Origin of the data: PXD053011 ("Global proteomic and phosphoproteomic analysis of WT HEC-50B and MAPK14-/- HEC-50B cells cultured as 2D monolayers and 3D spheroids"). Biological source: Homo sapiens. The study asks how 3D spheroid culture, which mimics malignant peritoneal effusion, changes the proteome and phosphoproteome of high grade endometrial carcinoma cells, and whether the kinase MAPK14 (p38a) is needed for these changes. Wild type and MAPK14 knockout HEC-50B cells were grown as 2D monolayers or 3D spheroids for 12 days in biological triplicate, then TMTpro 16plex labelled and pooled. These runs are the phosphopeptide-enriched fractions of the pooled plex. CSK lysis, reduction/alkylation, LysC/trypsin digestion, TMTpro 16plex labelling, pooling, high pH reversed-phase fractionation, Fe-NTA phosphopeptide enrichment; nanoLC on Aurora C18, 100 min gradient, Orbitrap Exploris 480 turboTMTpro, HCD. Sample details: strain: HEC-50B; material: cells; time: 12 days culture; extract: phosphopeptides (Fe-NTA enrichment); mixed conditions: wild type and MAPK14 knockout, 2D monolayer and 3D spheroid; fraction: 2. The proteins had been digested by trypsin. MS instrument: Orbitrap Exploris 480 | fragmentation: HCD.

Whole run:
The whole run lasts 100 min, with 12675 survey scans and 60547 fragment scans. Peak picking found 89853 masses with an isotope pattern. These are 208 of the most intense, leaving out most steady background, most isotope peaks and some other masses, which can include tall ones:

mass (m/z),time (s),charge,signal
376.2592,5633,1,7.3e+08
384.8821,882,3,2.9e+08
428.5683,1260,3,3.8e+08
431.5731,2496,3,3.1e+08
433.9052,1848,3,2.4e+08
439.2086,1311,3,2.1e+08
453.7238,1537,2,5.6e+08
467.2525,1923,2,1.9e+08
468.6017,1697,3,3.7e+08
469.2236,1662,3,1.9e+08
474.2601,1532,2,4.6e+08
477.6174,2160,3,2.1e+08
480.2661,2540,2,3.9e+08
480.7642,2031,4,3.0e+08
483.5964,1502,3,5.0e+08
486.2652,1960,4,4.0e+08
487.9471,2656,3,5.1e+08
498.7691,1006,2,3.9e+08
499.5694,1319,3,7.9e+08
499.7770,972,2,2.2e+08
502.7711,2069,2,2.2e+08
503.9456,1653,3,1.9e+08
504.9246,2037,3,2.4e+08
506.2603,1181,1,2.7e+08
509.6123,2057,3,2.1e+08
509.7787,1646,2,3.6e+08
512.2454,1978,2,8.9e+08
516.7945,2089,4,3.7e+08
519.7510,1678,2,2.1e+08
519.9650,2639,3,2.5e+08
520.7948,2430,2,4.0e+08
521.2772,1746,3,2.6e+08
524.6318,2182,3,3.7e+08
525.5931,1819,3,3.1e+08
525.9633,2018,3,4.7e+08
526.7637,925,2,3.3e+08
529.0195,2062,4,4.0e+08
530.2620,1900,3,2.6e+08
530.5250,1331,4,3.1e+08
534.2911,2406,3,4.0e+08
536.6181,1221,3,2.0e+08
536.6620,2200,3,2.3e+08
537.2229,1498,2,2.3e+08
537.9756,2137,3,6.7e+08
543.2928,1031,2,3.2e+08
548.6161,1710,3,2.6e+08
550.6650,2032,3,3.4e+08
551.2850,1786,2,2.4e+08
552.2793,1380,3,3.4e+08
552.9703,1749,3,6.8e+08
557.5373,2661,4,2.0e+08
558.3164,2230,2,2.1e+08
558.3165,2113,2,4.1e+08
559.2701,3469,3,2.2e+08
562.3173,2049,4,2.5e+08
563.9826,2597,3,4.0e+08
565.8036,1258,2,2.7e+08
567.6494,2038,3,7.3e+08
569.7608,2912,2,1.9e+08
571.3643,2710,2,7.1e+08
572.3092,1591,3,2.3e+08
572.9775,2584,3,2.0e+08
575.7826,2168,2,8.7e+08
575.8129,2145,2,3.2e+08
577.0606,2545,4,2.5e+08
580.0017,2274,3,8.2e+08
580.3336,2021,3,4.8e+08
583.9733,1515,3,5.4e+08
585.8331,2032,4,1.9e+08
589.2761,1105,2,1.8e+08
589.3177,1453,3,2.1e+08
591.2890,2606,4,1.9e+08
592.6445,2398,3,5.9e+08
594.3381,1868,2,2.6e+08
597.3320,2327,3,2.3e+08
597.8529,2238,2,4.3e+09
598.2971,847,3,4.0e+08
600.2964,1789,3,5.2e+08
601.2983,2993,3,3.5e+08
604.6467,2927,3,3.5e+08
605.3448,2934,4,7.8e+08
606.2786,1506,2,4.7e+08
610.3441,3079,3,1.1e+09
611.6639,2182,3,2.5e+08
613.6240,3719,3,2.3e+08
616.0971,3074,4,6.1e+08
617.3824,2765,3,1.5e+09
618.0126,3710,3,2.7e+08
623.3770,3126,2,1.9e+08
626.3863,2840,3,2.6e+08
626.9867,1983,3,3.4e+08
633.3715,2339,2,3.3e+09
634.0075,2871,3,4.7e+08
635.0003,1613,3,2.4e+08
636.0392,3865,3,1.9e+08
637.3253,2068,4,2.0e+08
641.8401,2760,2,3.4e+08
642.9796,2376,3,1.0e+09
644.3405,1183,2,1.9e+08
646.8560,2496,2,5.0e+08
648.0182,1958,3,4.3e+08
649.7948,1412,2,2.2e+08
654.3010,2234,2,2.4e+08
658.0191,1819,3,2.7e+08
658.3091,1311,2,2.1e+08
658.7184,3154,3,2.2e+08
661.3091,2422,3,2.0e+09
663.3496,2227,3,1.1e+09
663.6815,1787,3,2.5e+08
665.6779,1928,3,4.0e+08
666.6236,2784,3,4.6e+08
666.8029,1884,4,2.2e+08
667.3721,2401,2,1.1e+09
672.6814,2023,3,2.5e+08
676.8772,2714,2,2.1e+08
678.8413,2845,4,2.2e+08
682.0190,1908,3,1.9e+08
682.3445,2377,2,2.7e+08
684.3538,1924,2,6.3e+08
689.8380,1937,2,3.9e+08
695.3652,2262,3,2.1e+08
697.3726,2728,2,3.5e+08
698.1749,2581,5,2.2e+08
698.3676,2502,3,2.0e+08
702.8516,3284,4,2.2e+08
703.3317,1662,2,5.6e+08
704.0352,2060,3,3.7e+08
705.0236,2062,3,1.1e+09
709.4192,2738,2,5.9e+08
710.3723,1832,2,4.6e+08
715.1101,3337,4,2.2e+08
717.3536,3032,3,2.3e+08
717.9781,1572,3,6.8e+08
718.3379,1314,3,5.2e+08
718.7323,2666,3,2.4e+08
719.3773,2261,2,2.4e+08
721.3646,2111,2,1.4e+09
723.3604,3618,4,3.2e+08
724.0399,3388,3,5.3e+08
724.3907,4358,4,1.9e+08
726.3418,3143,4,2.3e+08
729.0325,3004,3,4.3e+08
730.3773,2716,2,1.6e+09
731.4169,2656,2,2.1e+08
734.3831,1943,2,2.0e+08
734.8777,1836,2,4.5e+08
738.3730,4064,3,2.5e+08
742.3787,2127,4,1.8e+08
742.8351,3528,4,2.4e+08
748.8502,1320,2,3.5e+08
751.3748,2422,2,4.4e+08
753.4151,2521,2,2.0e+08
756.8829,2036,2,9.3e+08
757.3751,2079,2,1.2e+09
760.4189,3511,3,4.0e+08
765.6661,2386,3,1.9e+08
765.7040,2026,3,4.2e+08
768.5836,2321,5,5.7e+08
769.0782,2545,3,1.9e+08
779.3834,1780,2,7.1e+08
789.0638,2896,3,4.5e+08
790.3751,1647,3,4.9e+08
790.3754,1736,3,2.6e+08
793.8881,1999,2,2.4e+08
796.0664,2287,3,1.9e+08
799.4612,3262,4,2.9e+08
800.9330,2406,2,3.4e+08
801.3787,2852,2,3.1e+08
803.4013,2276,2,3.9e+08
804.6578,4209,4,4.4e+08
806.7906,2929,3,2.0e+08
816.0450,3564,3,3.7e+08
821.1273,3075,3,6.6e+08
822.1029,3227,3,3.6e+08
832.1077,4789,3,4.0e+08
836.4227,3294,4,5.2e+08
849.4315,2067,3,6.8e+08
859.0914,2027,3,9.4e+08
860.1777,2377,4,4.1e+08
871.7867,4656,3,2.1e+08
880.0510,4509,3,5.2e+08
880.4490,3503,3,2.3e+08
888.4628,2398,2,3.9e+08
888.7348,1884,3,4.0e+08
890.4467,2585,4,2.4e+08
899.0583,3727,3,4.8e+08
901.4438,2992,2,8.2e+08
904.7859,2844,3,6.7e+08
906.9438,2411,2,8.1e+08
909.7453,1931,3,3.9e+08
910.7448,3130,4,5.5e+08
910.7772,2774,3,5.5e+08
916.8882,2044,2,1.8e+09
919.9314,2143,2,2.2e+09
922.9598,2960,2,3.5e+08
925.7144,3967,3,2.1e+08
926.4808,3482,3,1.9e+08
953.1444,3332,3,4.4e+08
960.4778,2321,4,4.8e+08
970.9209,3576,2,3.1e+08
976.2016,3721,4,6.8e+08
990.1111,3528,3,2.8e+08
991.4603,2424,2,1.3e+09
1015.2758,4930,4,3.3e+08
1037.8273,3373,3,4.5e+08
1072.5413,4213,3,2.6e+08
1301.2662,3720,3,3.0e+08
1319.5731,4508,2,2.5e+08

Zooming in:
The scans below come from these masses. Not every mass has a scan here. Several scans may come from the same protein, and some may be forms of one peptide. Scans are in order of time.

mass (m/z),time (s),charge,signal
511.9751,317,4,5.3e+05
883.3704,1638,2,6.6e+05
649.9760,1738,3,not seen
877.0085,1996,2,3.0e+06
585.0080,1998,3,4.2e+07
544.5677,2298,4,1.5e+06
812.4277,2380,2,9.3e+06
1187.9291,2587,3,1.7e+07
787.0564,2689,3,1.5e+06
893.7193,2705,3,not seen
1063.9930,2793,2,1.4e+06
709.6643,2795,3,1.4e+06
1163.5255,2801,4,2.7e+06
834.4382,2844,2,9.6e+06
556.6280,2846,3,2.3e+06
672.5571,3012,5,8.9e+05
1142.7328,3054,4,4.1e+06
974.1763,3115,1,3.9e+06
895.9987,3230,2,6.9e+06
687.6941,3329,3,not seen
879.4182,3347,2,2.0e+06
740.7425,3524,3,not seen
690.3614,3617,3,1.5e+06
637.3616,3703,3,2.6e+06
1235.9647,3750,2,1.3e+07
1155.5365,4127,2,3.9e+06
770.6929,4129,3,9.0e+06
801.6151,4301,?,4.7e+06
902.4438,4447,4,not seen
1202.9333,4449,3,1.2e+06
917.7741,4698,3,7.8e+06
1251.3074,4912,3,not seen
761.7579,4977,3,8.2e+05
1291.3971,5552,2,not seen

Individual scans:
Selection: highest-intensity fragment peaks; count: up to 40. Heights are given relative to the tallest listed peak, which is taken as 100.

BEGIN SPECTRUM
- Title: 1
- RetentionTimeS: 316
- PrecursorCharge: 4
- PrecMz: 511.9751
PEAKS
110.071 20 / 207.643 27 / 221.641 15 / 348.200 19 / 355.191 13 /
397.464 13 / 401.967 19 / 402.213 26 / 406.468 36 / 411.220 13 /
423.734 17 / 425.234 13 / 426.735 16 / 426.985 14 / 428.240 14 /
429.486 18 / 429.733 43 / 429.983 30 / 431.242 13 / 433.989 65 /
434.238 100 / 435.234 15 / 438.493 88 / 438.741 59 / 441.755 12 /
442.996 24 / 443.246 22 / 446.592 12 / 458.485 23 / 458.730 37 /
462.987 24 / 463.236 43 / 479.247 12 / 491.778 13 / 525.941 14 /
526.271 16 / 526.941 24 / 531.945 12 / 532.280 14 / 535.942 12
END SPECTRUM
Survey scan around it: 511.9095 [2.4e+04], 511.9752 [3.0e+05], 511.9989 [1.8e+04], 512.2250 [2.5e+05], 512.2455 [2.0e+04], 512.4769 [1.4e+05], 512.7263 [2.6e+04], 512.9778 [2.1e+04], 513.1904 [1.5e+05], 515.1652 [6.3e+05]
Matched peaks: no ion series assigned
Peptide: unknown

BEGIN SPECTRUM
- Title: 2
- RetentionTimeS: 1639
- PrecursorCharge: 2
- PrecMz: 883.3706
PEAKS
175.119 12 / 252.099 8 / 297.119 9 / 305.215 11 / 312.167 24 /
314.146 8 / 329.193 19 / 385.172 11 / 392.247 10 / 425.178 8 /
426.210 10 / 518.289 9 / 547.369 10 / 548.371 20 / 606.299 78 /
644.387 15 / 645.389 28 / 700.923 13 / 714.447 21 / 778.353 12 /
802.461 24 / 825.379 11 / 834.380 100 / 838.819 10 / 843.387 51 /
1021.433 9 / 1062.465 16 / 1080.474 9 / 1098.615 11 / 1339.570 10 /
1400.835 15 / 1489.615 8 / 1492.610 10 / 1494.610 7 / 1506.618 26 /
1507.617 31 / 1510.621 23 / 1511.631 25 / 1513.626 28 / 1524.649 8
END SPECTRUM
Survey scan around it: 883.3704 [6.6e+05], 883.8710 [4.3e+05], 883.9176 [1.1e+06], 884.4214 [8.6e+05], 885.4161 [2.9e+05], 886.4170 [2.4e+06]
Matched peaks: 175.119 = y1, 305.215 = cleaved tag, 312.167 = y3-NH3, 329.193 = y3, 392.247 = b1, 426.210 = y4-NH3, 518.289 = b3-H3PO4, 606.299 = y5, 778.353 = y7, 834.380 = prec-H3PO4^2+, 1021.433 = y9, 1062.465 = b8-H3PO4, 1339.570 = b10-H3PO4
Peptide: [TMTpro]-SGS[Phospho]ENEGDYNPGR
Posterior probability: 98%
Protein: DNA topoisomerase 2-beta (TOP2B, Q02880)

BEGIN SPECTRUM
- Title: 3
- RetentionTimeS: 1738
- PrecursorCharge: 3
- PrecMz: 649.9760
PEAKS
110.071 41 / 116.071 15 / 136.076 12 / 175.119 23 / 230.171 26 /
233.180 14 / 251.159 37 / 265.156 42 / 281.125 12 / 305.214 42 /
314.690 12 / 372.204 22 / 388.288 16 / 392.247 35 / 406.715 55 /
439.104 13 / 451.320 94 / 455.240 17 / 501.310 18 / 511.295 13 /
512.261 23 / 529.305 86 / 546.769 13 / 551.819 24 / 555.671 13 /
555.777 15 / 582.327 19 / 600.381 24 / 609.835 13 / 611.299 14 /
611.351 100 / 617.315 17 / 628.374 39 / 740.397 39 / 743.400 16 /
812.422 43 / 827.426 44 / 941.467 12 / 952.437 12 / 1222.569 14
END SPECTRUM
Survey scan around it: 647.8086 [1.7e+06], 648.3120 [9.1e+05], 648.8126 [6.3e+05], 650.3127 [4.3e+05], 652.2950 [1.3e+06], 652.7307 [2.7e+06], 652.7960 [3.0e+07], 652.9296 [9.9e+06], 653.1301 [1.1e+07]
Matched peaks: 110.071 = imm(H), 265.156 = b2^2+, 305.214 = cleaved tag, 314.690 = b3^2+, 372.204 = b4^2+, 392.247 = b1, 406.715 = b5-H3PO4^2+, 451.320 = y1, 455.240 = b6-H3PO4^2+, 501.310 = a2, 511.295 = b2-H2O, 512.261 = b7-H3PO4^2+, 529.305 = b2, 555.777 = b8-H3PO4^2+, 600.381 = a3, 611.351 = y2, 617.315 = prec-H3PO4^3+, 628.374 = b3, 740.397 = y3, 743.400 = b4, 812.422 = b5-H3PO4, 827.426 = y4, 941.467 = y5, 1222.569 = y8-H3PO4
Peptide: [TMTpro]-SHVDS[Phospho]PNSEC[Carbamidomethyl]K[TMTpro]
Posterior probability: 99%
Protein: Sickle tail protein homolog (KIAA1217, Q5T5P2)

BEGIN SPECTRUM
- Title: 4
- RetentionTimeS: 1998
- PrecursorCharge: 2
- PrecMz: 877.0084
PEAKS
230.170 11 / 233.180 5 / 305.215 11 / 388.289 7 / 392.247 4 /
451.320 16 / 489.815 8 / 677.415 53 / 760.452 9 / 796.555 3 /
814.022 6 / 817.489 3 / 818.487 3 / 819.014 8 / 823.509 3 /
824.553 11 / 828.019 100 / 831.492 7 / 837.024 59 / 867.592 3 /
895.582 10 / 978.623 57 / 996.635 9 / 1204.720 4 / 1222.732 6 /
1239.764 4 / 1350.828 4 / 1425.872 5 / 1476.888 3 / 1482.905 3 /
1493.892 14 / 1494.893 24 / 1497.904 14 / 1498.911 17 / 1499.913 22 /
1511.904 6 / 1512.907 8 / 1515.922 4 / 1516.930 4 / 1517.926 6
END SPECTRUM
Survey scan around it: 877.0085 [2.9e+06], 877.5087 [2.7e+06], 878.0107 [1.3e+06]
Matched peaks: 305.215 = cleaved tag, 392.247 = b1, 451.320 = y1, 489.815 = b4-H3PO4^2+, 677.415 = y3, 760.452 = y4-H3PO4, 796.555 = a2, 824.553 = b2, 828.019 = prec-H3PO4^2+, 831.492 = y5-H3PO4, 867.592 = a3, 895.582 = b3, 978.623 = b4-H3PO4, 1204.720 = b6-H3PO4
Peptide: [TMTpro]-SK[TMTpro]AT[Phospho]PEK[TMTpro]
Posterior probability: 98%
Protein: DNA topoisomerase 2-beta (TOP2B, Q02880)

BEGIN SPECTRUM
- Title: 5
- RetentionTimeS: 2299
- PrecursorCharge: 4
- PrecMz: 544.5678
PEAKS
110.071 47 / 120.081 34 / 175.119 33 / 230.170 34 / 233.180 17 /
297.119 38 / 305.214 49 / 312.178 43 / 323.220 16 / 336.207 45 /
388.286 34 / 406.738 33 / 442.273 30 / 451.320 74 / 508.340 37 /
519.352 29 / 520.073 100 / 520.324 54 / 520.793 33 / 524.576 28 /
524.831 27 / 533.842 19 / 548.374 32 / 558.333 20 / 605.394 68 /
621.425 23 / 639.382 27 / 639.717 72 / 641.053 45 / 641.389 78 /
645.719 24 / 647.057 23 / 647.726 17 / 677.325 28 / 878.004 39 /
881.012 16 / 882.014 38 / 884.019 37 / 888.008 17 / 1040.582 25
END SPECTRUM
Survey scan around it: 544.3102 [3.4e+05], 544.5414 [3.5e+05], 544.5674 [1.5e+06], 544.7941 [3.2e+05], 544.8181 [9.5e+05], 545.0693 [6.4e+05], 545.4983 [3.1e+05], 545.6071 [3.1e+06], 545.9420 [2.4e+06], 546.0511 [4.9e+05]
Matched peaks: 305.214 = cleaved tag, 406.738 = b5-H3PO4^2+, 451.320 = y1, 508.340 = y2, 519.352 = y4^2+, 520.073 = prec-H3PO4^4+, 520.324 = prec-H3PO4^4+ iso1, 520.793 = b7-H3PO4^2+, 558.333 = b2-NH3, 605.394 = y3, 1040.582 = b7-H3PO4
Peptide: [TMTpro]-NRPGT[Phospho]LDK[TMTpro]PGK[TMTpro]
Posterior probability: 99%
Protein: Sickle tail protein homolog (KIAA1217, Q5T5P2)

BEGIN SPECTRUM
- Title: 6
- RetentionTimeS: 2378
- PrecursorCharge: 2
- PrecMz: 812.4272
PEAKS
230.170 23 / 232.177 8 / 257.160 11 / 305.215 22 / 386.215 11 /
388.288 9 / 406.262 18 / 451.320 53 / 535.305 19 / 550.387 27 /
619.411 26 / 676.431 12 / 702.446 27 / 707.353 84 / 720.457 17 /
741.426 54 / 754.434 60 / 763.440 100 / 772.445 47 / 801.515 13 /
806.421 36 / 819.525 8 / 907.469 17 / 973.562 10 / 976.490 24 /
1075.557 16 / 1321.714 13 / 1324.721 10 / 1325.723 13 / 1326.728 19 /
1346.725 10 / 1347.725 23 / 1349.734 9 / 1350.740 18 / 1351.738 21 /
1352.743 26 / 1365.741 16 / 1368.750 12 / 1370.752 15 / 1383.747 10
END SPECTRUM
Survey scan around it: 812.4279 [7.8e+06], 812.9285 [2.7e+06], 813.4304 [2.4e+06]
Matched peaks: 305.215 = cleaved tag, 406.262 = b1, 451.320 = y1, 535.305 = b2, 550.387 = y2, 619.411 = y3-H3PO4, 707.353 = b4, 720.457 = y4-H3PO4, 763.440 = prec-H3PO4^2+, 806.421 = b5, 819.525 = y5-H3PO4, 907.469 = b6, 976.490 = b7-H3PO4, 1075.557 = b8-H3PO4
Peptide: [TMTpro]-TEGDVTS[Phospho]VK[TMTpro]
Posterior probability: 99%
Protein: T-complex protein 1 subunit theta (CCT8, P50990)

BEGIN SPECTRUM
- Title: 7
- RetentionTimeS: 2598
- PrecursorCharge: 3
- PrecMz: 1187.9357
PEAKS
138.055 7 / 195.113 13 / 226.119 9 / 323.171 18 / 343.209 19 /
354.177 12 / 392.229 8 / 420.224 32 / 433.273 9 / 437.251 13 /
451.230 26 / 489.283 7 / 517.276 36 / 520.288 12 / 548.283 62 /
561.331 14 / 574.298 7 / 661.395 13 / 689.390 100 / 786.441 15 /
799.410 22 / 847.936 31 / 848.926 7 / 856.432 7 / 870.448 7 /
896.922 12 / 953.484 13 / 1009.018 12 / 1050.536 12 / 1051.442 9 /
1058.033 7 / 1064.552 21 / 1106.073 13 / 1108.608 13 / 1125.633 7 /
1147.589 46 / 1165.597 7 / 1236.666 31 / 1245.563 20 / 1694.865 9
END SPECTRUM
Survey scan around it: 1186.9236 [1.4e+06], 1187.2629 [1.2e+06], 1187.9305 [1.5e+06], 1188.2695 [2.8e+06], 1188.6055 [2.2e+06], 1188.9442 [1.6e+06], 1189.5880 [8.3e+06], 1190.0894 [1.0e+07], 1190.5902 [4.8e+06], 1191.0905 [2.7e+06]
Matched peaks: 323.171 = internal QPP, 420.224 = internal QPPP, 548.283 = y4, 689.390 = b4-H3PO4
Peptide: [TMTpro]-MLS[Phospho]ALESTVPPSQPPPVGTSAIHMSLLEMR isolated at M+1
Posterior probability: 25%
Close rivals: [TMTpro]-MLSALESTVPPSQPPPVGTSAIHMS[Phospho]LLEMR isolated at M+1 - 15%; [TMTpro]-FMTVFY[Phospho]TIITHMLSPLIYTLRNSEMR - 10%; [TMTpro]-MLSALESTVPPSQPPPVGTS[Phospho]AIHMSLLEMR isolated at M+1 - 5%
Protein: Sickle tail protein homolog (KIAA1217, Q5T5P2), if the peptide is right

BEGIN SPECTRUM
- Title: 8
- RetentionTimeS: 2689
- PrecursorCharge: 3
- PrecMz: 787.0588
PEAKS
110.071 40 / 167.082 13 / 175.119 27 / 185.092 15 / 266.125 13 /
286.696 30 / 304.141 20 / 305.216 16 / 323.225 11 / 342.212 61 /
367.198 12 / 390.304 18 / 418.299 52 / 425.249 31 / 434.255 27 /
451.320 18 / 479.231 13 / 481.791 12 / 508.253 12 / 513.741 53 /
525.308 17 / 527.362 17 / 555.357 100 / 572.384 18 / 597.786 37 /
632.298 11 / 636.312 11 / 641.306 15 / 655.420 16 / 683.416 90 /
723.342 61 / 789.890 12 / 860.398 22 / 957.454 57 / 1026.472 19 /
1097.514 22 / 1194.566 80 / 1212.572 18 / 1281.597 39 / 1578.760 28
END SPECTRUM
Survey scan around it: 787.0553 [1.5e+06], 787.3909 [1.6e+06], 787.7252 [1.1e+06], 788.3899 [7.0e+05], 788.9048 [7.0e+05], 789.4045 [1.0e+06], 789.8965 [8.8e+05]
Matched peaks: 110.071 = imm(H), 167.082 = internal PS-H2O, 175.119 = y1, 185.092 = internal PS, 266.125 = internal HQ, 305.216 = cleaved tag, 342.212 = b3^2+, 390.304 = a1, 418.299 = b1, 425.249 = b5-H2O^2+, 434.255 = b5^2+, 479.231 = y8^2+, 481.791 = b6-H2O^2+, 508.253 = y4, 513.741 = y9-H3PO4^2+, 525.308 = b7-H2O^2+, 527.362 = a2, 555.357 = b2, 597.786 = y11-H3PO4^2+, 636.312 = y5, 641.306 = y12-H3PO4^2+, 655.420 = a3, 683.416 = b3, 723.342 = y6, 789.890 = y15-H3PO4^2+, 860.398 = y7, 957.454 = y8, 1026.472 = y9-H3PO4, 1097.514 = y10-H3PO4, 1194.566 = y11-H3PO4, 1281.597 = y12-H3PO4, 1578.760 = y15-H3PO4
Peptide: [TMTpro]-LHQPSLSPAS[Phospho]PHSQGFER
Posterior probability: 98%
Protein: Oxysterol-binding protein-related protein 8 (OSBPL8, Q9BZF1)

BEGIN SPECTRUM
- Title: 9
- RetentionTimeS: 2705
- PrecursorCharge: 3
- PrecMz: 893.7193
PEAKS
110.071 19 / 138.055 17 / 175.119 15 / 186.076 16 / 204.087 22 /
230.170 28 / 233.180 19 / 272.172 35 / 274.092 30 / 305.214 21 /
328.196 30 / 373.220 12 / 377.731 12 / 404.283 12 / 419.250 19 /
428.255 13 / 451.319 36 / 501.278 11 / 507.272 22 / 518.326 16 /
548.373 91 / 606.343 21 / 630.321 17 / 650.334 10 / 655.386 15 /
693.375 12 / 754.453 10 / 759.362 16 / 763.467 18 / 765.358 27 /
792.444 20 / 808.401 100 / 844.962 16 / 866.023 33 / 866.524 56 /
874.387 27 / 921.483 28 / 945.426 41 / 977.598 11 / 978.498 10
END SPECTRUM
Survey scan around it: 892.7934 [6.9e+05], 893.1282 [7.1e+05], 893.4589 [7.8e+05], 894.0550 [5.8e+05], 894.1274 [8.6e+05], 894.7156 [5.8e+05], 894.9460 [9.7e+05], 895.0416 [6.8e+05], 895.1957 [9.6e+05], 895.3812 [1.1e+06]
Matched peaks: 175.119 = y1, 272.172 = y2, 305.214 = cleaved tag, 373.220 = y3, 501.278 = y4, 507.272 = b2, 606.343 = b3, 630.321 = y5, 693.375 = b4, 759.362 = y6, 808.401 = b5, 874.387 = y7, 921.483 = b6, 945.426 = y8, 978.498 = b7
Peptide: [TMTpro]-SDVSDIGSDNC[Carbamidomethyl]S[Phospho]LADEEQTPR
Posterior probability: 50%
Close rivals: [TMTpro]-SDVSDIGS[Phospho]DNC[Carbamidomethyl]SLADEEQTPR - 50%
Protein: Brefeldin A-inhibited guanine nucleotide-exchange protein 3 (ARFGEF3, Q5TH69)

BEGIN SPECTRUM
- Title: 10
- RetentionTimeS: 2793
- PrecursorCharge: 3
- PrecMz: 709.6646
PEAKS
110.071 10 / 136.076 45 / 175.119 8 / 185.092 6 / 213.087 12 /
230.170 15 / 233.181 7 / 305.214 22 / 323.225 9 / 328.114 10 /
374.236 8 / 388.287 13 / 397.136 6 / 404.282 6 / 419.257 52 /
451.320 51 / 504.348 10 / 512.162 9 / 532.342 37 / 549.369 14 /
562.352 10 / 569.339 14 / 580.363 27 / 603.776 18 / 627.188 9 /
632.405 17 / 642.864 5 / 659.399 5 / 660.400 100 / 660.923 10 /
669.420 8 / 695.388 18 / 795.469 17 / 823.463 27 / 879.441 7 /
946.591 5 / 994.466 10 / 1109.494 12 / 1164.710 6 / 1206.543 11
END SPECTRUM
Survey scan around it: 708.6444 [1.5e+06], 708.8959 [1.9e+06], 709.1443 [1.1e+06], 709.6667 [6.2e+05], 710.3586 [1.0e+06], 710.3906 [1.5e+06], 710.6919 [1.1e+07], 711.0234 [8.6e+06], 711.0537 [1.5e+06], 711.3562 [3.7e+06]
Matched peaks: 136.076 = imm(Y), 185.092 = internal PD-CO, 213.087 = internal PD, 305.214 = cleaved tag, 328.114 = internal PDD, 419.257 = b1, 451.320 = y1, 504.348 = a2, 532.342 = b2, 562.352 = y2-H2O, 580.363 = y2, 603.776 = y8-H3PO4^2+, 632.405 = a3, 660.400 = b3, 695.388 = y3, 795.469 = a4, 823.463 = b4, 879.441 = y5-H3PO4, 994.466 = y6-H3PO4, 1109.494 = y7-H3PO4, 1206.543 = y8-H3PO4
Peptide: [TMTpro]-NLQYPDDS[Phospho]DDEK[TMTpro]
Posterior probability: 99%
Protein: Nectin-1 (NECTIN1, Q15223)

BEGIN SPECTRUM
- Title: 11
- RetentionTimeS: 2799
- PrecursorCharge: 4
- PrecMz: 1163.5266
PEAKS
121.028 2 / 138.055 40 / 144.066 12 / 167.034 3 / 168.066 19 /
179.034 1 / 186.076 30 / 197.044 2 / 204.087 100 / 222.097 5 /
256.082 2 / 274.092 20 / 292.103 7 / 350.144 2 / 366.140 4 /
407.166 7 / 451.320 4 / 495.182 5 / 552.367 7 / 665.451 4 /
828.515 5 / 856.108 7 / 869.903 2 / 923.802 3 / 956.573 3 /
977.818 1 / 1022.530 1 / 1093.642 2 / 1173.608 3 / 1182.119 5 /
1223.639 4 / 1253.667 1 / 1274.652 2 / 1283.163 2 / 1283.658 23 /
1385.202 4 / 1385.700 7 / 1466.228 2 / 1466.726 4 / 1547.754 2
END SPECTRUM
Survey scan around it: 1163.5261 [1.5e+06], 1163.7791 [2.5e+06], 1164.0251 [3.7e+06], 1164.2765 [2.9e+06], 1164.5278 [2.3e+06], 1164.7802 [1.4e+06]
Matched peaks: 138.055 = HexNAc fragment oxonium, 144.066 = HexNAc fragment oxonium, 168.066 = HexNAc-2H2O oxonium, 186.076 = HexNAc-H2O oxonium, 204.087 = HexNAc oxonium, 274.092 = NeuAc-H2O oxonium, 292.103 = NeuAc oxonium, 366.140 = HexHexNAc oxonium, 451.320 = y1, 552.367 = y2, 665.451 = y3, 828.515 = y4, 856.108 = Y1^3+, 923.802 = Y2^3+, 956.573 = y5, 977.818 = Y3^3+, 1093.642 = y6, 1182.119 = Y0^2+, 1253.667 = y7, 1283.658 = Y1^2+, 1385.202 = Y2^2+, 1385.700 = Y2^2+ iso1, 1466.228 = Y3^2+, 1466.726 = Y3^2+ iso1
Peptide: [TMTpro]-GNITEYQC[Carbamidomethyl]HQYITK[TMTpro] plus an N-glycan near 2288 Da; its composition is open
Posterior probability: 90%
Protein: Golgi apparatus protein 1 (GLG1, Q92896)

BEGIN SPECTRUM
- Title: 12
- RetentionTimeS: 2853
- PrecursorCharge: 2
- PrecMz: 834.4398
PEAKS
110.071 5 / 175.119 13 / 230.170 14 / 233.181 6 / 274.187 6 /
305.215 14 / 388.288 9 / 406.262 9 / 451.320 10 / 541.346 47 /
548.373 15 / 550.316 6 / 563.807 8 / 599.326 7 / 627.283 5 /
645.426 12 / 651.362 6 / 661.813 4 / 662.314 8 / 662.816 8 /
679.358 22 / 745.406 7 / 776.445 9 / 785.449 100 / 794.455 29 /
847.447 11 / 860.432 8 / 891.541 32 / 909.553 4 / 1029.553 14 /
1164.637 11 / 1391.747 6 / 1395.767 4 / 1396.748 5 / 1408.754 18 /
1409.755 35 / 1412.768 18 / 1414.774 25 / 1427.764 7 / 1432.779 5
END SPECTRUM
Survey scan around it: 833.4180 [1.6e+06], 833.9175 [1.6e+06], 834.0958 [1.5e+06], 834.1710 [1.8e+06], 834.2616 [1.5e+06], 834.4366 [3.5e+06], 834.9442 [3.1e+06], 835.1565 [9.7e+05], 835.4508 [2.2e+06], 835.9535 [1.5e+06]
Matched peaks: 175.119 = y1, 274.187 = y2, 305.215 = cleaved tag, 406.262 = b1, 541.346 = y5, 550.316 = b3, 651.362 = a4, 679.358 = b4, 785.449 = prec-H3PO4^2+, 847.447 = b6, 891.541 = y9-H3PO4, 1029.553 = b8-H3PO4, 1164.637 = y12-H3PO4
Peptide: [TMTpro]-TGSEPALS[Phospho]PAVVR
Posterior probability: 99%
Protein: Breast cancer anti-estrogen resistance protein 3 (BCAR3, O75815)

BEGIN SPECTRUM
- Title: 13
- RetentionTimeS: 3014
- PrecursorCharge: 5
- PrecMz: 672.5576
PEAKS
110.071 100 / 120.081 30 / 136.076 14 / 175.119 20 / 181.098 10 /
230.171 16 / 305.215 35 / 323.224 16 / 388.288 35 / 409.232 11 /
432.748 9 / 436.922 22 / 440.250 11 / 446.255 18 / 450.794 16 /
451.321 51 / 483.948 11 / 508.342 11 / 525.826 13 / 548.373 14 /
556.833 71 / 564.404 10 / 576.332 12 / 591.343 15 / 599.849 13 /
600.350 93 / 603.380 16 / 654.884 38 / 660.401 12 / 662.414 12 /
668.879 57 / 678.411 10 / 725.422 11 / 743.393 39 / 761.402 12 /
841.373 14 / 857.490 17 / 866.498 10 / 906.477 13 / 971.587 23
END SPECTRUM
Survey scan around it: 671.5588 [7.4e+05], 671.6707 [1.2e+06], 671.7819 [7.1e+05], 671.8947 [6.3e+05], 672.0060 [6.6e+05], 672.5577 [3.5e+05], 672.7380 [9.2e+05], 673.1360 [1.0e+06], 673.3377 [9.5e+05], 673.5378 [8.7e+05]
Matched peaks: 110.071 = imm(H), 136.076 = imm(Y), 175.119 = y1, 305.215 = cleaved tag, 409.232 = y3, 446.255 = b6^3+, 450.794 = b2^2+, 483.948 = b7^3+, 556.833 = b4^2+, 591.343 = b5-H2O^2+, 600.350 = b5^2+, 668.879 = b6^2+, 725.422 = b7^2+, 743.393 = y7-H3PO4, 841.373 = y7, 906.477 = y14-H3PO4^2+
Peptide: [TMTpro]-K[TMTpro]YPDSHLPTLGSK[TMTpro]T[Phospho]PPAS[Phospho]PHR
Posterior probability: 65%
Close rivals: [TMTpro]-K[TMTpro]YPDSHLPTLGS[Phospho]K[TMTpro]TPPAS[Phospho]PHR - 15%; [TMTpro]-K[TMTpro]YPDSHLPT[Phospho]LGSK[TMTpro]TPPAS[Phospho]PHR - 10%
Protein: Sickle tail protein homolog (KIAA1217, Q5T5P2)

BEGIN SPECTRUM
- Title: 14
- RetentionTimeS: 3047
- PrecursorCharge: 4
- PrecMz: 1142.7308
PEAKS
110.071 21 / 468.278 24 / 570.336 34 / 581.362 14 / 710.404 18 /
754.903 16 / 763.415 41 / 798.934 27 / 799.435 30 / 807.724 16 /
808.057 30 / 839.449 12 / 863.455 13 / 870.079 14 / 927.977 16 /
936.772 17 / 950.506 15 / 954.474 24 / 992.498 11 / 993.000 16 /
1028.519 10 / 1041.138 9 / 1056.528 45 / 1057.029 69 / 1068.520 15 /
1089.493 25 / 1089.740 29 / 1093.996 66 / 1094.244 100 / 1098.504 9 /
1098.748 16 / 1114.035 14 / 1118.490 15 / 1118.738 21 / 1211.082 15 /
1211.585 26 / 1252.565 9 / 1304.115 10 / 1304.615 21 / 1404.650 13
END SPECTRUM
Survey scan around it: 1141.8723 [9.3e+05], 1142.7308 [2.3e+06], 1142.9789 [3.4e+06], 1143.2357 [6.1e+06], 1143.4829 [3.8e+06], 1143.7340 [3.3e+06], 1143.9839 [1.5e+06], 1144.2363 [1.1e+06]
Matched peaks: 110.071 = imm(H), 468.278 = b1, 570.336 = y6, 581.362 = b2, 710.404 = b3, 754.903 = y16-NH3^2+, 763.415 = y16^2+, 798.934 = y17^2+, 799.435 = y17^2+ iso1, 807.724 = y25^3+, 808.057 = y25^3+ iso1, 839.449 = b4, 863.455 = y18^2+, 927.977 = y19^2+, 950.506 = y10, 954.474 = b5, 992.498 = y20^2+, 993.000 = y20^2+ iso1, 1056.528 = y22^2+, 1057.029 = y22^2+ iso1, 1068.520 = b6, 1114.035 = y23^2+, 1211.082 = y25^2+, 1211.585 = y25^2+ iso1, 1252.565 = b8-H3PO4, 1304.115 = y27^2+, 1304.615 = y27^2+ iso1
Peptide: [TMTpro]-YLEEDNS[Phospho]DES[Phospho]DAEGEHGDGAEEEAPPAGPRPGPEPAGLGR
Posterior probability: 90%
Protein: Protein unc-93 homolog B1 (UNC93B1, Q9H1C4)

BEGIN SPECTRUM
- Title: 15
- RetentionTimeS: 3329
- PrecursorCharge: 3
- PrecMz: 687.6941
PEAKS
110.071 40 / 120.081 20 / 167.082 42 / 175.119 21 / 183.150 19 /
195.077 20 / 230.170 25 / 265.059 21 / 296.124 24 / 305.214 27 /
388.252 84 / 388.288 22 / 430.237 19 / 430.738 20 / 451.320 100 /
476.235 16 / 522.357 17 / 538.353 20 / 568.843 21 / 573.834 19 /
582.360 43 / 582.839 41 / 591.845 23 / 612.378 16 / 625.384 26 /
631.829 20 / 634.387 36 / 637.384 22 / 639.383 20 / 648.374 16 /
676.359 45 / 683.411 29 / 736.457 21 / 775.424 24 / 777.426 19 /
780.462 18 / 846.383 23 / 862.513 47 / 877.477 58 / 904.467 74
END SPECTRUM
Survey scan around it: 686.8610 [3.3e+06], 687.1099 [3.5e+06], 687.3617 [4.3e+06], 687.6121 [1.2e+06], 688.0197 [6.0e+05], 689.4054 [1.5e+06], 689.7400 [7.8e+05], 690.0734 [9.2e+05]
Matched peaks: 305.214 = cleaved tag, 451.320 = y1, 582.360 = y2, 676.359 = b3, 683.411 = y3, 775.424 = b4, 780.462 = y4, 904.467 = b5
Peptide: [TMTpro]-QNEVEIPS[Phospho]PTMK[TMTpro]
Posterior probability: 99%
Protein: 3',5'-cyclic-AMP phosphodiesterase 4A (PDE4A, P27815)

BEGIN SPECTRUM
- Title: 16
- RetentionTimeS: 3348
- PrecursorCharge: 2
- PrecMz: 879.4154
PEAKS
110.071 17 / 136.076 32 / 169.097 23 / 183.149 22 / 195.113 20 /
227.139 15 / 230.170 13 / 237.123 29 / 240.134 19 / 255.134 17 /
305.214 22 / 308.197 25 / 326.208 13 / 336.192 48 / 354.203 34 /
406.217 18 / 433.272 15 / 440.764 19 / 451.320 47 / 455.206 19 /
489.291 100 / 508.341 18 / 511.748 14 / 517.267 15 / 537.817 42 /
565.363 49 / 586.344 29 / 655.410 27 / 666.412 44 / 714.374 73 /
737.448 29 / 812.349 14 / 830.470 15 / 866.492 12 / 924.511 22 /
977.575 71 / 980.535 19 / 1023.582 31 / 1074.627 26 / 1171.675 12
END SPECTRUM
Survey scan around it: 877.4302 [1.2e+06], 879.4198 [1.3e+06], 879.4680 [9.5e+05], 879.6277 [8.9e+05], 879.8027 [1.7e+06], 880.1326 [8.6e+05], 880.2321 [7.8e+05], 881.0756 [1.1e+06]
Matched peaks: no ion series assigned
Peptide: no reliable match

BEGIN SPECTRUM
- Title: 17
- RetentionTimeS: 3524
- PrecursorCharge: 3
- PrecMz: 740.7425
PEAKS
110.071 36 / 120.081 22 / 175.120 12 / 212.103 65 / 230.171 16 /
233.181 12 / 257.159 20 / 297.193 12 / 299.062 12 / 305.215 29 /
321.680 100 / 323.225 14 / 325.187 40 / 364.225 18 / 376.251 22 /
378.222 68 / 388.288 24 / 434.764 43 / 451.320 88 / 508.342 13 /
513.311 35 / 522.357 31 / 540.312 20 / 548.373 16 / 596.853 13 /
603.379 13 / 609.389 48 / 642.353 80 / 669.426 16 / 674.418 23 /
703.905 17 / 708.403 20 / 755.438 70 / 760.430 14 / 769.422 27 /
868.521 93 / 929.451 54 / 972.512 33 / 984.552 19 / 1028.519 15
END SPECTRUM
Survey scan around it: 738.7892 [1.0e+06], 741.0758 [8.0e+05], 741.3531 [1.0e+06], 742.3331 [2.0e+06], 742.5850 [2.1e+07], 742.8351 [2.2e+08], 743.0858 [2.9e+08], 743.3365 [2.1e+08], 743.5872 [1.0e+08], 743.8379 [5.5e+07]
Matched peaks: 110.071 = imm(H), 212.103 = internal PN, 257.159 = b2^2+, 305.215 = cleaved tag, 321.680 = b3^2+, 325.187 = internal LPN, 376.251 = b1, 378.222 = b4^2+, 434.764 = b5^2+, 451.320 = y1, 513.311 = b2, 522.357 = y2, 540.312 = b7^2+, 596.853 = b8^2+, 609.389 = y3, 642.353 = b3, 755.438 = b4, 769.422 = y4, 868.521 = b5, 929.451 = y5, 1028.519 = y6
Peptide: [TMTpro]-AHEILPNLVC[Carbamidomethyl]C[Carbamidomethyl]SAK[TMTpro]
Posterior probability: 99%
Protein: T-complex protein 1 subunit theta (CCT8, P50990)

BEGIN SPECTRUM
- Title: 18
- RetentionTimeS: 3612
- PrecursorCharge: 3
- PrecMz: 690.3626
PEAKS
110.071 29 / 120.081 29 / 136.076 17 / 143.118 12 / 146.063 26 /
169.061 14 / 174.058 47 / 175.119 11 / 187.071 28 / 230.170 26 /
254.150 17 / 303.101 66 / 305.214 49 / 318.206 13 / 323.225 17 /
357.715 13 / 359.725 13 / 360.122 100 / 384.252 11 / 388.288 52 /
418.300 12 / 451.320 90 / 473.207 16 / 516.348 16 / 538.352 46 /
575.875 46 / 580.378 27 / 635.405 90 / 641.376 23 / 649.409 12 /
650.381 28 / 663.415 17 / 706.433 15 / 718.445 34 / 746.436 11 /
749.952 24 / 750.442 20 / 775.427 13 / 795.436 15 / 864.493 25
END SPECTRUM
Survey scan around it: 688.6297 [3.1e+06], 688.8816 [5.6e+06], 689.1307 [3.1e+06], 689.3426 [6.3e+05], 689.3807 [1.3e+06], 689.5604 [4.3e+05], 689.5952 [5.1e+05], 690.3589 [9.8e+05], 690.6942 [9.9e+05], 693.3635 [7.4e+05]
Matched peaks: 120.081 = imm(F), 146.063 = a1, 169.061 = internal EG-H2O, 174.058 = b1, 187.071 = internal EG, 303.101 = b2, 305.214 = cleaved tag, 318.206 = y3^2+, 359.725 = y4-H3PO4^2+, 360.122 = b3, 451.320 = y1, 473.207 = b4, 538.352 = y2, 575.875 = y5-H3PO4^2+, 580.378 = internal FK[TMTpro], 635.405 = y3, 649.409 = y6-H3PO4^2+, 706.433 = y7-H3PO4^2+, 718.445 = y4-H3PO4, 749.952 = y8-H3PO4^2+
Peptide: [Acetyl]-MEGISNFK[TMTpro]T[Phospho]PSK[TMTpro]
Posterior probability: 99%
Protein: Lymphokine-activated killer T-cell-originated protein kinase (PBK, Q96KB5)

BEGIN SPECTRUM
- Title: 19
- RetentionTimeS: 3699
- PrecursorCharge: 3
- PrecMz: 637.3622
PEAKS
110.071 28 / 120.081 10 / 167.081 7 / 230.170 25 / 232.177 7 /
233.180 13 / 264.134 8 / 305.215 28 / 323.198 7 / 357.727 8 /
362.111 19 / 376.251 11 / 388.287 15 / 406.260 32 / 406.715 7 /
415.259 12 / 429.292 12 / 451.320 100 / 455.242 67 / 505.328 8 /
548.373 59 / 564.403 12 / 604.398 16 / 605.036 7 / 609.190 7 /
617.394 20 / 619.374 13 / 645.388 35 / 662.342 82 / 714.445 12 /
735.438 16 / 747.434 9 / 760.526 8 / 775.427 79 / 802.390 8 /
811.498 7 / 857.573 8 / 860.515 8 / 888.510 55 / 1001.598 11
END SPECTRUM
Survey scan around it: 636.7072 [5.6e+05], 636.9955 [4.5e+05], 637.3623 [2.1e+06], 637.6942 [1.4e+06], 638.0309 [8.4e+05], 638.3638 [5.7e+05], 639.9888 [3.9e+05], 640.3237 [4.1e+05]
Matched peaks: 305.215 = cleaved tag, 357.727 = y4-H3PO4^2+, 362.111 = internal PPS[Phospho], 376.251 = b1, 406.715 = y4^2+, 415.259 = b2-H2O, 451.320 = y1, 455.242 = y5^2+, 548.373 = y2, 617.394 = y3-H3PO4, 662.342 = b5, 714.445 = y4-H3PO4, 747.434 = a6, 775.427 = b6, 811.498 = y5-H3PO4, 860.515 = a7, 888.510 = b7, 1001.598 = b8
Peptide: [TMTpro]-AGGGDLLLPPS[Phospho]PK[TMTpro]
Posterior probability: 99%
Protein: Brefeldin A-inhibited guanine nucleotide-exchange protein 3 (ARFGEF3, Q5TH69)

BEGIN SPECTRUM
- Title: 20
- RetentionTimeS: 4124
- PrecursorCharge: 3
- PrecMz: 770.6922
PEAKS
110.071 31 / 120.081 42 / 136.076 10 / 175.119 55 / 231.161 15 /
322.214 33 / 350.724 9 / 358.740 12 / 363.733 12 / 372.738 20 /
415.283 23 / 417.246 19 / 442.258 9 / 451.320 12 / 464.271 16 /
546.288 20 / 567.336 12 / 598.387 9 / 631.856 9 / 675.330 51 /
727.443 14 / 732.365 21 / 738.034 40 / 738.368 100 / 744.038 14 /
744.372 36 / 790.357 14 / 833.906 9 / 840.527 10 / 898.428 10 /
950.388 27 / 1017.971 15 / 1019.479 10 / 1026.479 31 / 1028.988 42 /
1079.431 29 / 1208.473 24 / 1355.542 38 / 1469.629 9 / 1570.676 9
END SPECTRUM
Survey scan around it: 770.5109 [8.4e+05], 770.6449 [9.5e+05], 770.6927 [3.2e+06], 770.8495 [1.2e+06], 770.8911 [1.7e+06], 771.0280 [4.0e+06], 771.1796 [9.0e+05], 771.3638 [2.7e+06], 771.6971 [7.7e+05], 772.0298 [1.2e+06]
Matched peaks: 120.081 = imm(F), 175.119 = y1, 231.161 = b1^2+, 322.214 = b3-H3PO4^2+, 372.738 = b4-H3PO4^2+, 417.246 = y3, 546.288 = y4, 567.336 = b7-H3PO4^2+, 631.856 = b8-H3PO4^2+, 675.330 = y5, 738.034 = prec-H3PO4^3+, 738.368 = prec-H3PO4^3+ iso1, 790.357 = y6, 833.906 = b11-H3PO4^2+, 898.428 = b12-H3PO4^2+, 950.388 = y7, 1079.431 = y8, 1208.473 = y9, 1355.542 = y10
Peptide: [TMTpro]-RLS[Phospho]TIFEEC[Carbamidomethyl]DEELER
Posterior probability: 95%
Protein: Sickle tail protein homolog (KIAA1217, Q5T5P2)

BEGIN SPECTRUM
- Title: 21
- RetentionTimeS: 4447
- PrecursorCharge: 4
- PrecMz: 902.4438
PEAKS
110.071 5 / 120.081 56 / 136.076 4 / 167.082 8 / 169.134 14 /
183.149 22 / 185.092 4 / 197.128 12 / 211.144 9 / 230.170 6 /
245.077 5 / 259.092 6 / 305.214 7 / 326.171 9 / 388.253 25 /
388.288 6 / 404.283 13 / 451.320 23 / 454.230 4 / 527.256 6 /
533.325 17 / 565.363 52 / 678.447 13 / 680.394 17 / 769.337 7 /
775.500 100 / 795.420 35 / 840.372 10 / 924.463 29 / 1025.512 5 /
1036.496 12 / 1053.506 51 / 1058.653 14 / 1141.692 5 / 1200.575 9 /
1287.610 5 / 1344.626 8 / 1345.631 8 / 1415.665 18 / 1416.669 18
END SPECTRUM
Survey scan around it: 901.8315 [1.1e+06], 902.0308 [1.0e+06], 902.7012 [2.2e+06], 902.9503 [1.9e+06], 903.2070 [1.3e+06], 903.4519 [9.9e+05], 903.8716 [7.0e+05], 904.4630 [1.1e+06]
Matched peaks: 120.081 = imm(F), 167.082 = internal PS-H2O, 169.134 = internal PV-CO, 183.149 = internal PI-CO, 185.092 = internal PS, 197.128 = internal PV, 211.144 = internal PI, 245.077 = internal DE, 259.092 = internal EE, 305.214 = cleaved tag, 326.171 = internal PVE, 388.253 = y4^2+, 404.283 = b1, 451.320 = y1, 454.230 = internal PVEGA, 533.325 = b2, 565.363 = y2, 678.447 = y3, 680.394 = b3, 775.500 = y4, 795.420 = b4, 924.463 = b5, 1025.512 = a6, 1053.506 = b6, 1058.653 = y7, 1141.692 = y8-H3PO4, 1200.575 = b7, 1287.610 = b8, 1344.626 = b9, 1345.631 = b9 iso1, 1415.665 = b10, 1416.669 = b10 iso1
Peptide: [TMTpro]-VEFDEEFSGAPVEGAGEEALT[Phospho]PSVPINK[TMTpro]
Posterior probability: 90%
Protein: DNA topoisomerase 2-beta (TOP2B, Q02880)

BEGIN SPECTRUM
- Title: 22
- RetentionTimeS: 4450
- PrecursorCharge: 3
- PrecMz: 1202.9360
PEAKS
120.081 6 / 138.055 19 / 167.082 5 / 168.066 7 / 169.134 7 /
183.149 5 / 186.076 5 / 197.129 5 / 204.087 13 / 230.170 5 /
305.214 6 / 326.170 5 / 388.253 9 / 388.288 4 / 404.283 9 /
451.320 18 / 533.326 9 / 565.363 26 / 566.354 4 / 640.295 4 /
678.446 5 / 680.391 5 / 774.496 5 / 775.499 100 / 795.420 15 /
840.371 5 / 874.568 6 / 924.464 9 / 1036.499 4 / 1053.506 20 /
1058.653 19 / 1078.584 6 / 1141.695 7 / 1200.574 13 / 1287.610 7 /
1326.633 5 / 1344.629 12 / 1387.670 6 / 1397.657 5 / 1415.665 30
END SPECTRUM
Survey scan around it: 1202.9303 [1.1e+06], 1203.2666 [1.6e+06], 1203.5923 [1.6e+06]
The same neutral mass as scan 21, at another charge and at about the same time. Shared peaks include scan 21's b9, b10, y1, y2, y3, y4, y4^2+ and y7.
Matched peaks: 120.081 = imm(F), 169.134 = internal PV-CO, 197.129 = internal PV, 305.214 = cleaved tag, 326.170 = internal PVE, 388.253 = y4^2+, 404.283 = b1, 451.320 = y1, 533.326 = b2, 565.363 = y2, 678.446 = y3, 680.391 = b3, 775.499 = y4, 795.420 = b4, 874.568 = y5, 924.464 = b5, 1053.506 = b6, 1058.653 = y7, 1141.695 = y8-H3PO4, 1200.574 = b7, 1287.610 = b8, 1344.629 = b9, 1387.670 = a10, 1397.657 = b10-H2O, 1415.665 = b10
Peptide: [TMTpro]-VEFDEEFSGAPVEGAGEEALT[Phospho]PSVPINK[TMTpro]
Posterior probability: 98%
Protein: DNA topoisomerase 2-beta (TOP2B, Q02880)

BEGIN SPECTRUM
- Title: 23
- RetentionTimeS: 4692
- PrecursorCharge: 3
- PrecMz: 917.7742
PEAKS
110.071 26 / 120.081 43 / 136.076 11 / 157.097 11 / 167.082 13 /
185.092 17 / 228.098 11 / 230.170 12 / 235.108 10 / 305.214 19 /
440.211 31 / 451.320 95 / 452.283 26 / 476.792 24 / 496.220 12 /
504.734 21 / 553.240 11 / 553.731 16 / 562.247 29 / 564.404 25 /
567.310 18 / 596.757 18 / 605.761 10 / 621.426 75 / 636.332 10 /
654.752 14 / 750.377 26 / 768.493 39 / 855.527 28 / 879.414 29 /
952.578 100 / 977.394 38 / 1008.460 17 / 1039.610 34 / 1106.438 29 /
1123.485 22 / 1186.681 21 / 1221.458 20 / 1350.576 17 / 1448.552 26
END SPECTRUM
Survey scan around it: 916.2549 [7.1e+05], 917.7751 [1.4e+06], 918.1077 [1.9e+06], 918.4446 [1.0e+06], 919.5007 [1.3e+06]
Matched peaks: 120.081 = imm(F), 157.097 = internal SP-CO, 167.082 = internal SP-H2O, 185.092 = internal SP, 235.108 = internal FS, 305.214 = cleaved tag, 451.320 = y1, 452.283 = b1, 476.792 = y6^2+, 564.404 = y2, 567.310 = b2, 621.426 = y3, 636.332 = b3-H3PO4, 750.377 = b4-H3PO4, 768.493 = y4, 855.527 = y5, 879.414 = b5-H3PO4, 952.578 = y6, 977.394 = b5, 1008.460 = b6-H3PO4, 1039.610 = y7, 1106.438 = b6, 1123.485 = b7-H3PO4, 1186.681 = y8, 1221.458 = b7, 1448.552 = b10-H2O
Peptide: [TMTpro]-FDS[Phospho]NEEDSASVFSPSFGLK[TMTpro]
Posterior probability: 99%
Protein: DNA topoisomerase 2-beta (TOP2B, Q02880)

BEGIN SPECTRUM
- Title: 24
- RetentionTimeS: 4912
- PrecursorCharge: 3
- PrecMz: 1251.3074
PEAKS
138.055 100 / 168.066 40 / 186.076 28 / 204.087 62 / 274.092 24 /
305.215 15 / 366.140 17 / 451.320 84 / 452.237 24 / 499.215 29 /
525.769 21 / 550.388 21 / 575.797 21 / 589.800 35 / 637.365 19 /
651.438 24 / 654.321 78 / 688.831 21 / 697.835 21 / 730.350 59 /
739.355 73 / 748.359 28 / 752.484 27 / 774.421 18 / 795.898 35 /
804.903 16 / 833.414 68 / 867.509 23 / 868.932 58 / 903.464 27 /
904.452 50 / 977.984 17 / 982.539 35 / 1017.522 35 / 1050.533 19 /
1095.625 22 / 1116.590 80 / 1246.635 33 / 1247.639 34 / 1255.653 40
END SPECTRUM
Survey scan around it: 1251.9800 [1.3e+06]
Matched peaks: 305.215 = cleaved tag, 451.320 = y1, 452.237 = b5^2+, 525.769 = b6^2+, 550.388 = y2, 589.800 = b7^2+, 637.365 = b3, 651.438 = y3, 654.321 = b8^2+, 688.831 = b9-H2O^2+, 697.835 = b9^2+, 739.355 = b10-H2O^2+, 748.359 = b10^2+, 752.484 = y4, 774.421 = b4, 795.898 = b11-H2O^2+, 804.903 = b11^2+, 833.414 = b12^2+, 867.509 = y5, 868.932 = b13^2+, 903.464 = b5, 904.452 = b14^2+, 977.984 = b15^2+, 982.539 = y6, 1050.533 = b6, 1095.625 = y7, 1255.653 = y8
Peptide: [TMTpro]-GQFHEFQESTIGAAFLTQTVC[Carbamidomethyl]LDDTTVK[TMTpro]
Posterior probability: 99%
Protein: Ras-related protein Rab-5A (RAB5A, P20339)

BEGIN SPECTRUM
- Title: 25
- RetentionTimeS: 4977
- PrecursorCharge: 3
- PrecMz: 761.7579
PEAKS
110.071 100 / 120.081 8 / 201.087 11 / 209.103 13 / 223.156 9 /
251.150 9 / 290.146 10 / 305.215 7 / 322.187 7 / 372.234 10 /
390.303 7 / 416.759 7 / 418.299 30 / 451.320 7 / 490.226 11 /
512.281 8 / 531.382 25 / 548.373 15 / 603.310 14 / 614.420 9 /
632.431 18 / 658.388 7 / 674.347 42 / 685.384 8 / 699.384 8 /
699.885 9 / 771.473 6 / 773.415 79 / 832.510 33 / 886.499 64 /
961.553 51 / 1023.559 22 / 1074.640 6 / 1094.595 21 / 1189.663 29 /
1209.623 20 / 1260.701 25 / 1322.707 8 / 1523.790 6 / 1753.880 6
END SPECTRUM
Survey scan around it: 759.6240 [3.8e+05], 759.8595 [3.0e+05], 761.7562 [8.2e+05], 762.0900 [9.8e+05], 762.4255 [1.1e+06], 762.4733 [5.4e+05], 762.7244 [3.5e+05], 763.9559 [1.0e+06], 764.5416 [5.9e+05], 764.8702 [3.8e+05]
Matched peaks: 110.071 = imm(H), 201.087 = internal EA, 209.103 = internal AH, 223.156 = internal HL-CO, 251.150 = internal HL, 290.146 = y2, 305.215 = cleaved tag, 322.187 = internal AHL, 390.303 = a1, 418.299 = b1, 490.226 = y4, 512.281 = y9^2+, 531.382 = b2, 603.310 = y5, 614.420 = b3-H2O, 632.431 = b3, 674.347 = y6, 699.384 = b10^2+, 699.885 = b10^2+ iso1, 773.415 = y7, 832.510 = b5, 886.499 = y8, 961.553 = b6, 1023.559 = y9, 1074.640 = b7, 1094.595 = y10, 1189.663 = b8, 1209.623 = y11, 1260.701 = b9, 1322.707 = y12
Peptide: [TMTpro]-ILTEAEIDAHLVALAERD
Posterior probability: 99%
Protein: Proteasome subunit alpha type-6 (PSMA6, P60900)

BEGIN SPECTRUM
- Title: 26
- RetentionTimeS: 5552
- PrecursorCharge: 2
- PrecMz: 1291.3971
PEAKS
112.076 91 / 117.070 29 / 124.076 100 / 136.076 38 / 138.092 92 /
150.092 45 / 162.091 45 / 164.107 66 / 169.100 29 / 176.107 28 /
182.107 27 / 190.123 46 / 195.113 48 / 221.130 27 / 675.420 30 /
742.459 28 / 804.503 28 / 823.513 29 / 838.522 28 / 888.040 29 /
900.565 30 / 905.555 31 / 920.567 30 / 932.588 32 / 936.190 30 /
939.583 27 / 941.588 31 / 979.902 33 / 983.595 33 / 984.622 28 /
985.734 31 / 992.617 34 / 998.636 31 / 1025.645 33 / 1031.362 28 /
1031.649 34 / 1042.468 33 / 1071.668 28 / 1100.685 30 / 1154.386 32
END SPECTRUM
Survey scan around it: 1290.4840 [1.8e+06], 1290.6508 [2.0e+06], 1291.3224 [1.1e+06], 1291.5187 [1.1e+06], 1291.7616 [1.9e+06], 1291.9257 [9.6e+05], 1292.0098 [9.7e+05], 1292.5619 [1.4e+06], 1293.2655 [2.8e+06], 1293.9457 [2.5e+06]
Matched peaks: no ion series assigned
Peptide: no reliable match

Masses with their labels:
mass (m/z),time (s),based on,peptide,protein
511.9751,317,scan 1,not assigned,-
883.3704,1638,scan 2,[TMTpro]-SGS[Phospho]ENEGDYNPGR,TOP2B
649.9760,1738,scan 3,[TMTpro]-SHVDS[Phospho]PNSEC[Carbamidomethyl]K[TMTpro],KIAA1217
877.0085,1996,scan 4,[TMTpro]-SK[TMTpro]AT[Phospho]PEK[TMTpro],TOP2B
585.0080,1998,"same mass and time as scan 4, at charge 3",[TMTpro]-SK[TMTpro]AT[Phospho]PEK[TMTpro],TOP2B
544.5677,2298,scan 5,[TMTpro]-NRPGT[Phospho]LDK[TMTpro]PGK[TMTpro],KIAA1217
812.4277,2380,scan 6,[TMTpro]-TEGDVTS[Phospho]VK[TMTpro],CCT8
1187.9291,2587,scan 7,[TMTpro]-MLS[Phospho]ALESTVPPSQPPPVGTSAIHMSLLEMR isolated at M+1 (only a guess),"KIAA1217, if the peptide is right"
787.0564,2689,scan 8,[TMTpro]-LHQPSLSPAS[Phospho]PHSQGFER,OSBPL8
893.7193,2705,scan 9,[TMTpro]-SDVSDIGSDNC[Carbamidomethyl]S[Phospho]LADEEQTPR (site uncertain),ARFGEF3
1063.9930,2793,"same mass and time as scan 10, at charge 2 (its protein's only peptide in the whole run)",[TMTpro]-NLQYPDDS[Phospho]DDEK[TMTpro],NECTIN1 (rests on one peptide)
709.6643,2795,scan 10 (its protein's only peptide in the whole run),[TMTpro]-NLQYPDDS[Phospho]DDEK[TMTpro],NECTIN1 (rests on one peptide)
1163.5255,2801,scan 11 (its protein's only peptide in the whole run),"[TMTpro]-GNITEYQC[Carbamidomethyl]HQYITK[TMTpro] with an N-glycan of about 2288 Da, composition not settled",GLG1 (rests on one peptide)
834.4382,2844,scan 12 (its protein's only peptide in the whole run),[TMTpro]-TGSEPALS[Phospho]PAVVR,BCAR3 (rests on one peptide)
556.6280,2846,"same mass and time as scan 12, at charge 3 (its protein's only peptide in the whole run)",[TMTpro]-TGSEPALS[Phospho]PAVVR,BCAR3 (rests on one peptide)
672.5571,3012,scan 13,[TMTpro]-K[TMTpro]YPDSHLPTLGSK[TMTpro]T[Phospho]PPAS[Phospho]PHR (site uncertain),KIAA1217
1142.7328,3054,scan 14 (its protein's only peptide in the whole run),[TMTpro]-YLEEDNS[Phospho]DES[Phospho]DAEGEHGDGAEEEAPPAGPRPGPEPAGLGR,UNC93B1 (rests on one peptide)
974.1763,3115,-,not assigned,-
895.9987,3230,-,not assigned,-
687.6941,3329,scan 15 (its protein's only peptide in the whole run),[TMTpro]-QNEVEIPS[Phospho]PTMK[TMTpro],PDE4A (rests on one peptide)
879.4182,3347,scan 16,not assigned,-
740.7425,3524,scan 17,[TMTpro]-AHEILPNLVC[Carbamidomethyl]C[Carbamidomethyl]SAK[TMTpro],CCT8
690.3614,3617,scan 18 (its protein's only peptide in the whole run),[Acetyl]-MEGISNFK[TMTpro]T[Phospho]PSK[TMTpro],PBK (rests on one peptide)
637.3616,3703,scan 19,[TMTpro]-AGGGDLLLPPS[Phospho]PK[TMTpro],ARFGEF3
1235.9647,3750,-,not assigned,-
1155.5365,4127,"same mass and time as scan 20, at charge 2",[TMTpro]-RLS[Phospho]TIFEEC[Carbamidomethyl]DEELER,KIAA1217
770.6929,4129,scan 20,[TMTpro]-RLS[Phospho]TIFEEC[Carbamidomethyl]DEELER,KIAA1217
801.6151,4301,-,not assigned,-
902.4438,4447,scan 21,[TMTpro]-VEFDEEFSGAPVEGAGEEALT[Phospho]PSVPINK[TMTpro],TOP2B
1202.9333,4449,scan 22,[TMTpro]-VEFDEEFSGAPVEGAGEEALT[Phospho]PSVPINK[TMTpro],TOP2B
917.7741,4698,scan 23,[TMTpro]-FDS[Phospho]NEEDSASVFSPSFGLK[TMTpro],TOP2B
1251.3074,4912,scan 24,[TMTpro]-GQFHEFQESTIGAAFLTQTVC[Carbamidomethyl]LDDTTVK[TMTpro],RAB5A
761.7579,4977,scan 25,[TMTpro]-ILTEAEIDAHLVALAERD,PSMA6
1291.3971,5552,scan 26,not assigned,-

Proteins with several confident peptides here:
- Scans 2, 4, 21, 22 and 23: 4 peptides of DNA topoisomerase 2-beta (TOP2B, Q02880). These scans cover residues 1272-1299, 1428-1434, 1464-1482 and 1550-1562 of its 1626 residues.
- Scans 3, 5, 13 and 20: 4 peptides of Sickle tail protein homolog (KIAA1217, Q5T5P2). These scans cover residues 457-477, 1459-1473, 1547-1557 and 1756-1766 of its 1943 residues. Scan 7 may belong here too.
- Scans 6 and 17: 2 peptides of T-complex protein 1 subunit theta (CCT8, P50990). These scans cover residues 139-152 and 227-235 of its 548 residues.
- Scans 9 and 19: 2 peptides of Brefeldin A-inhibited guanine nucleotide-exchange protein 3 (ARFGEF3, Q5TH69). These scans cover residues 625-645 and 1981-1993 of its 2177 residues.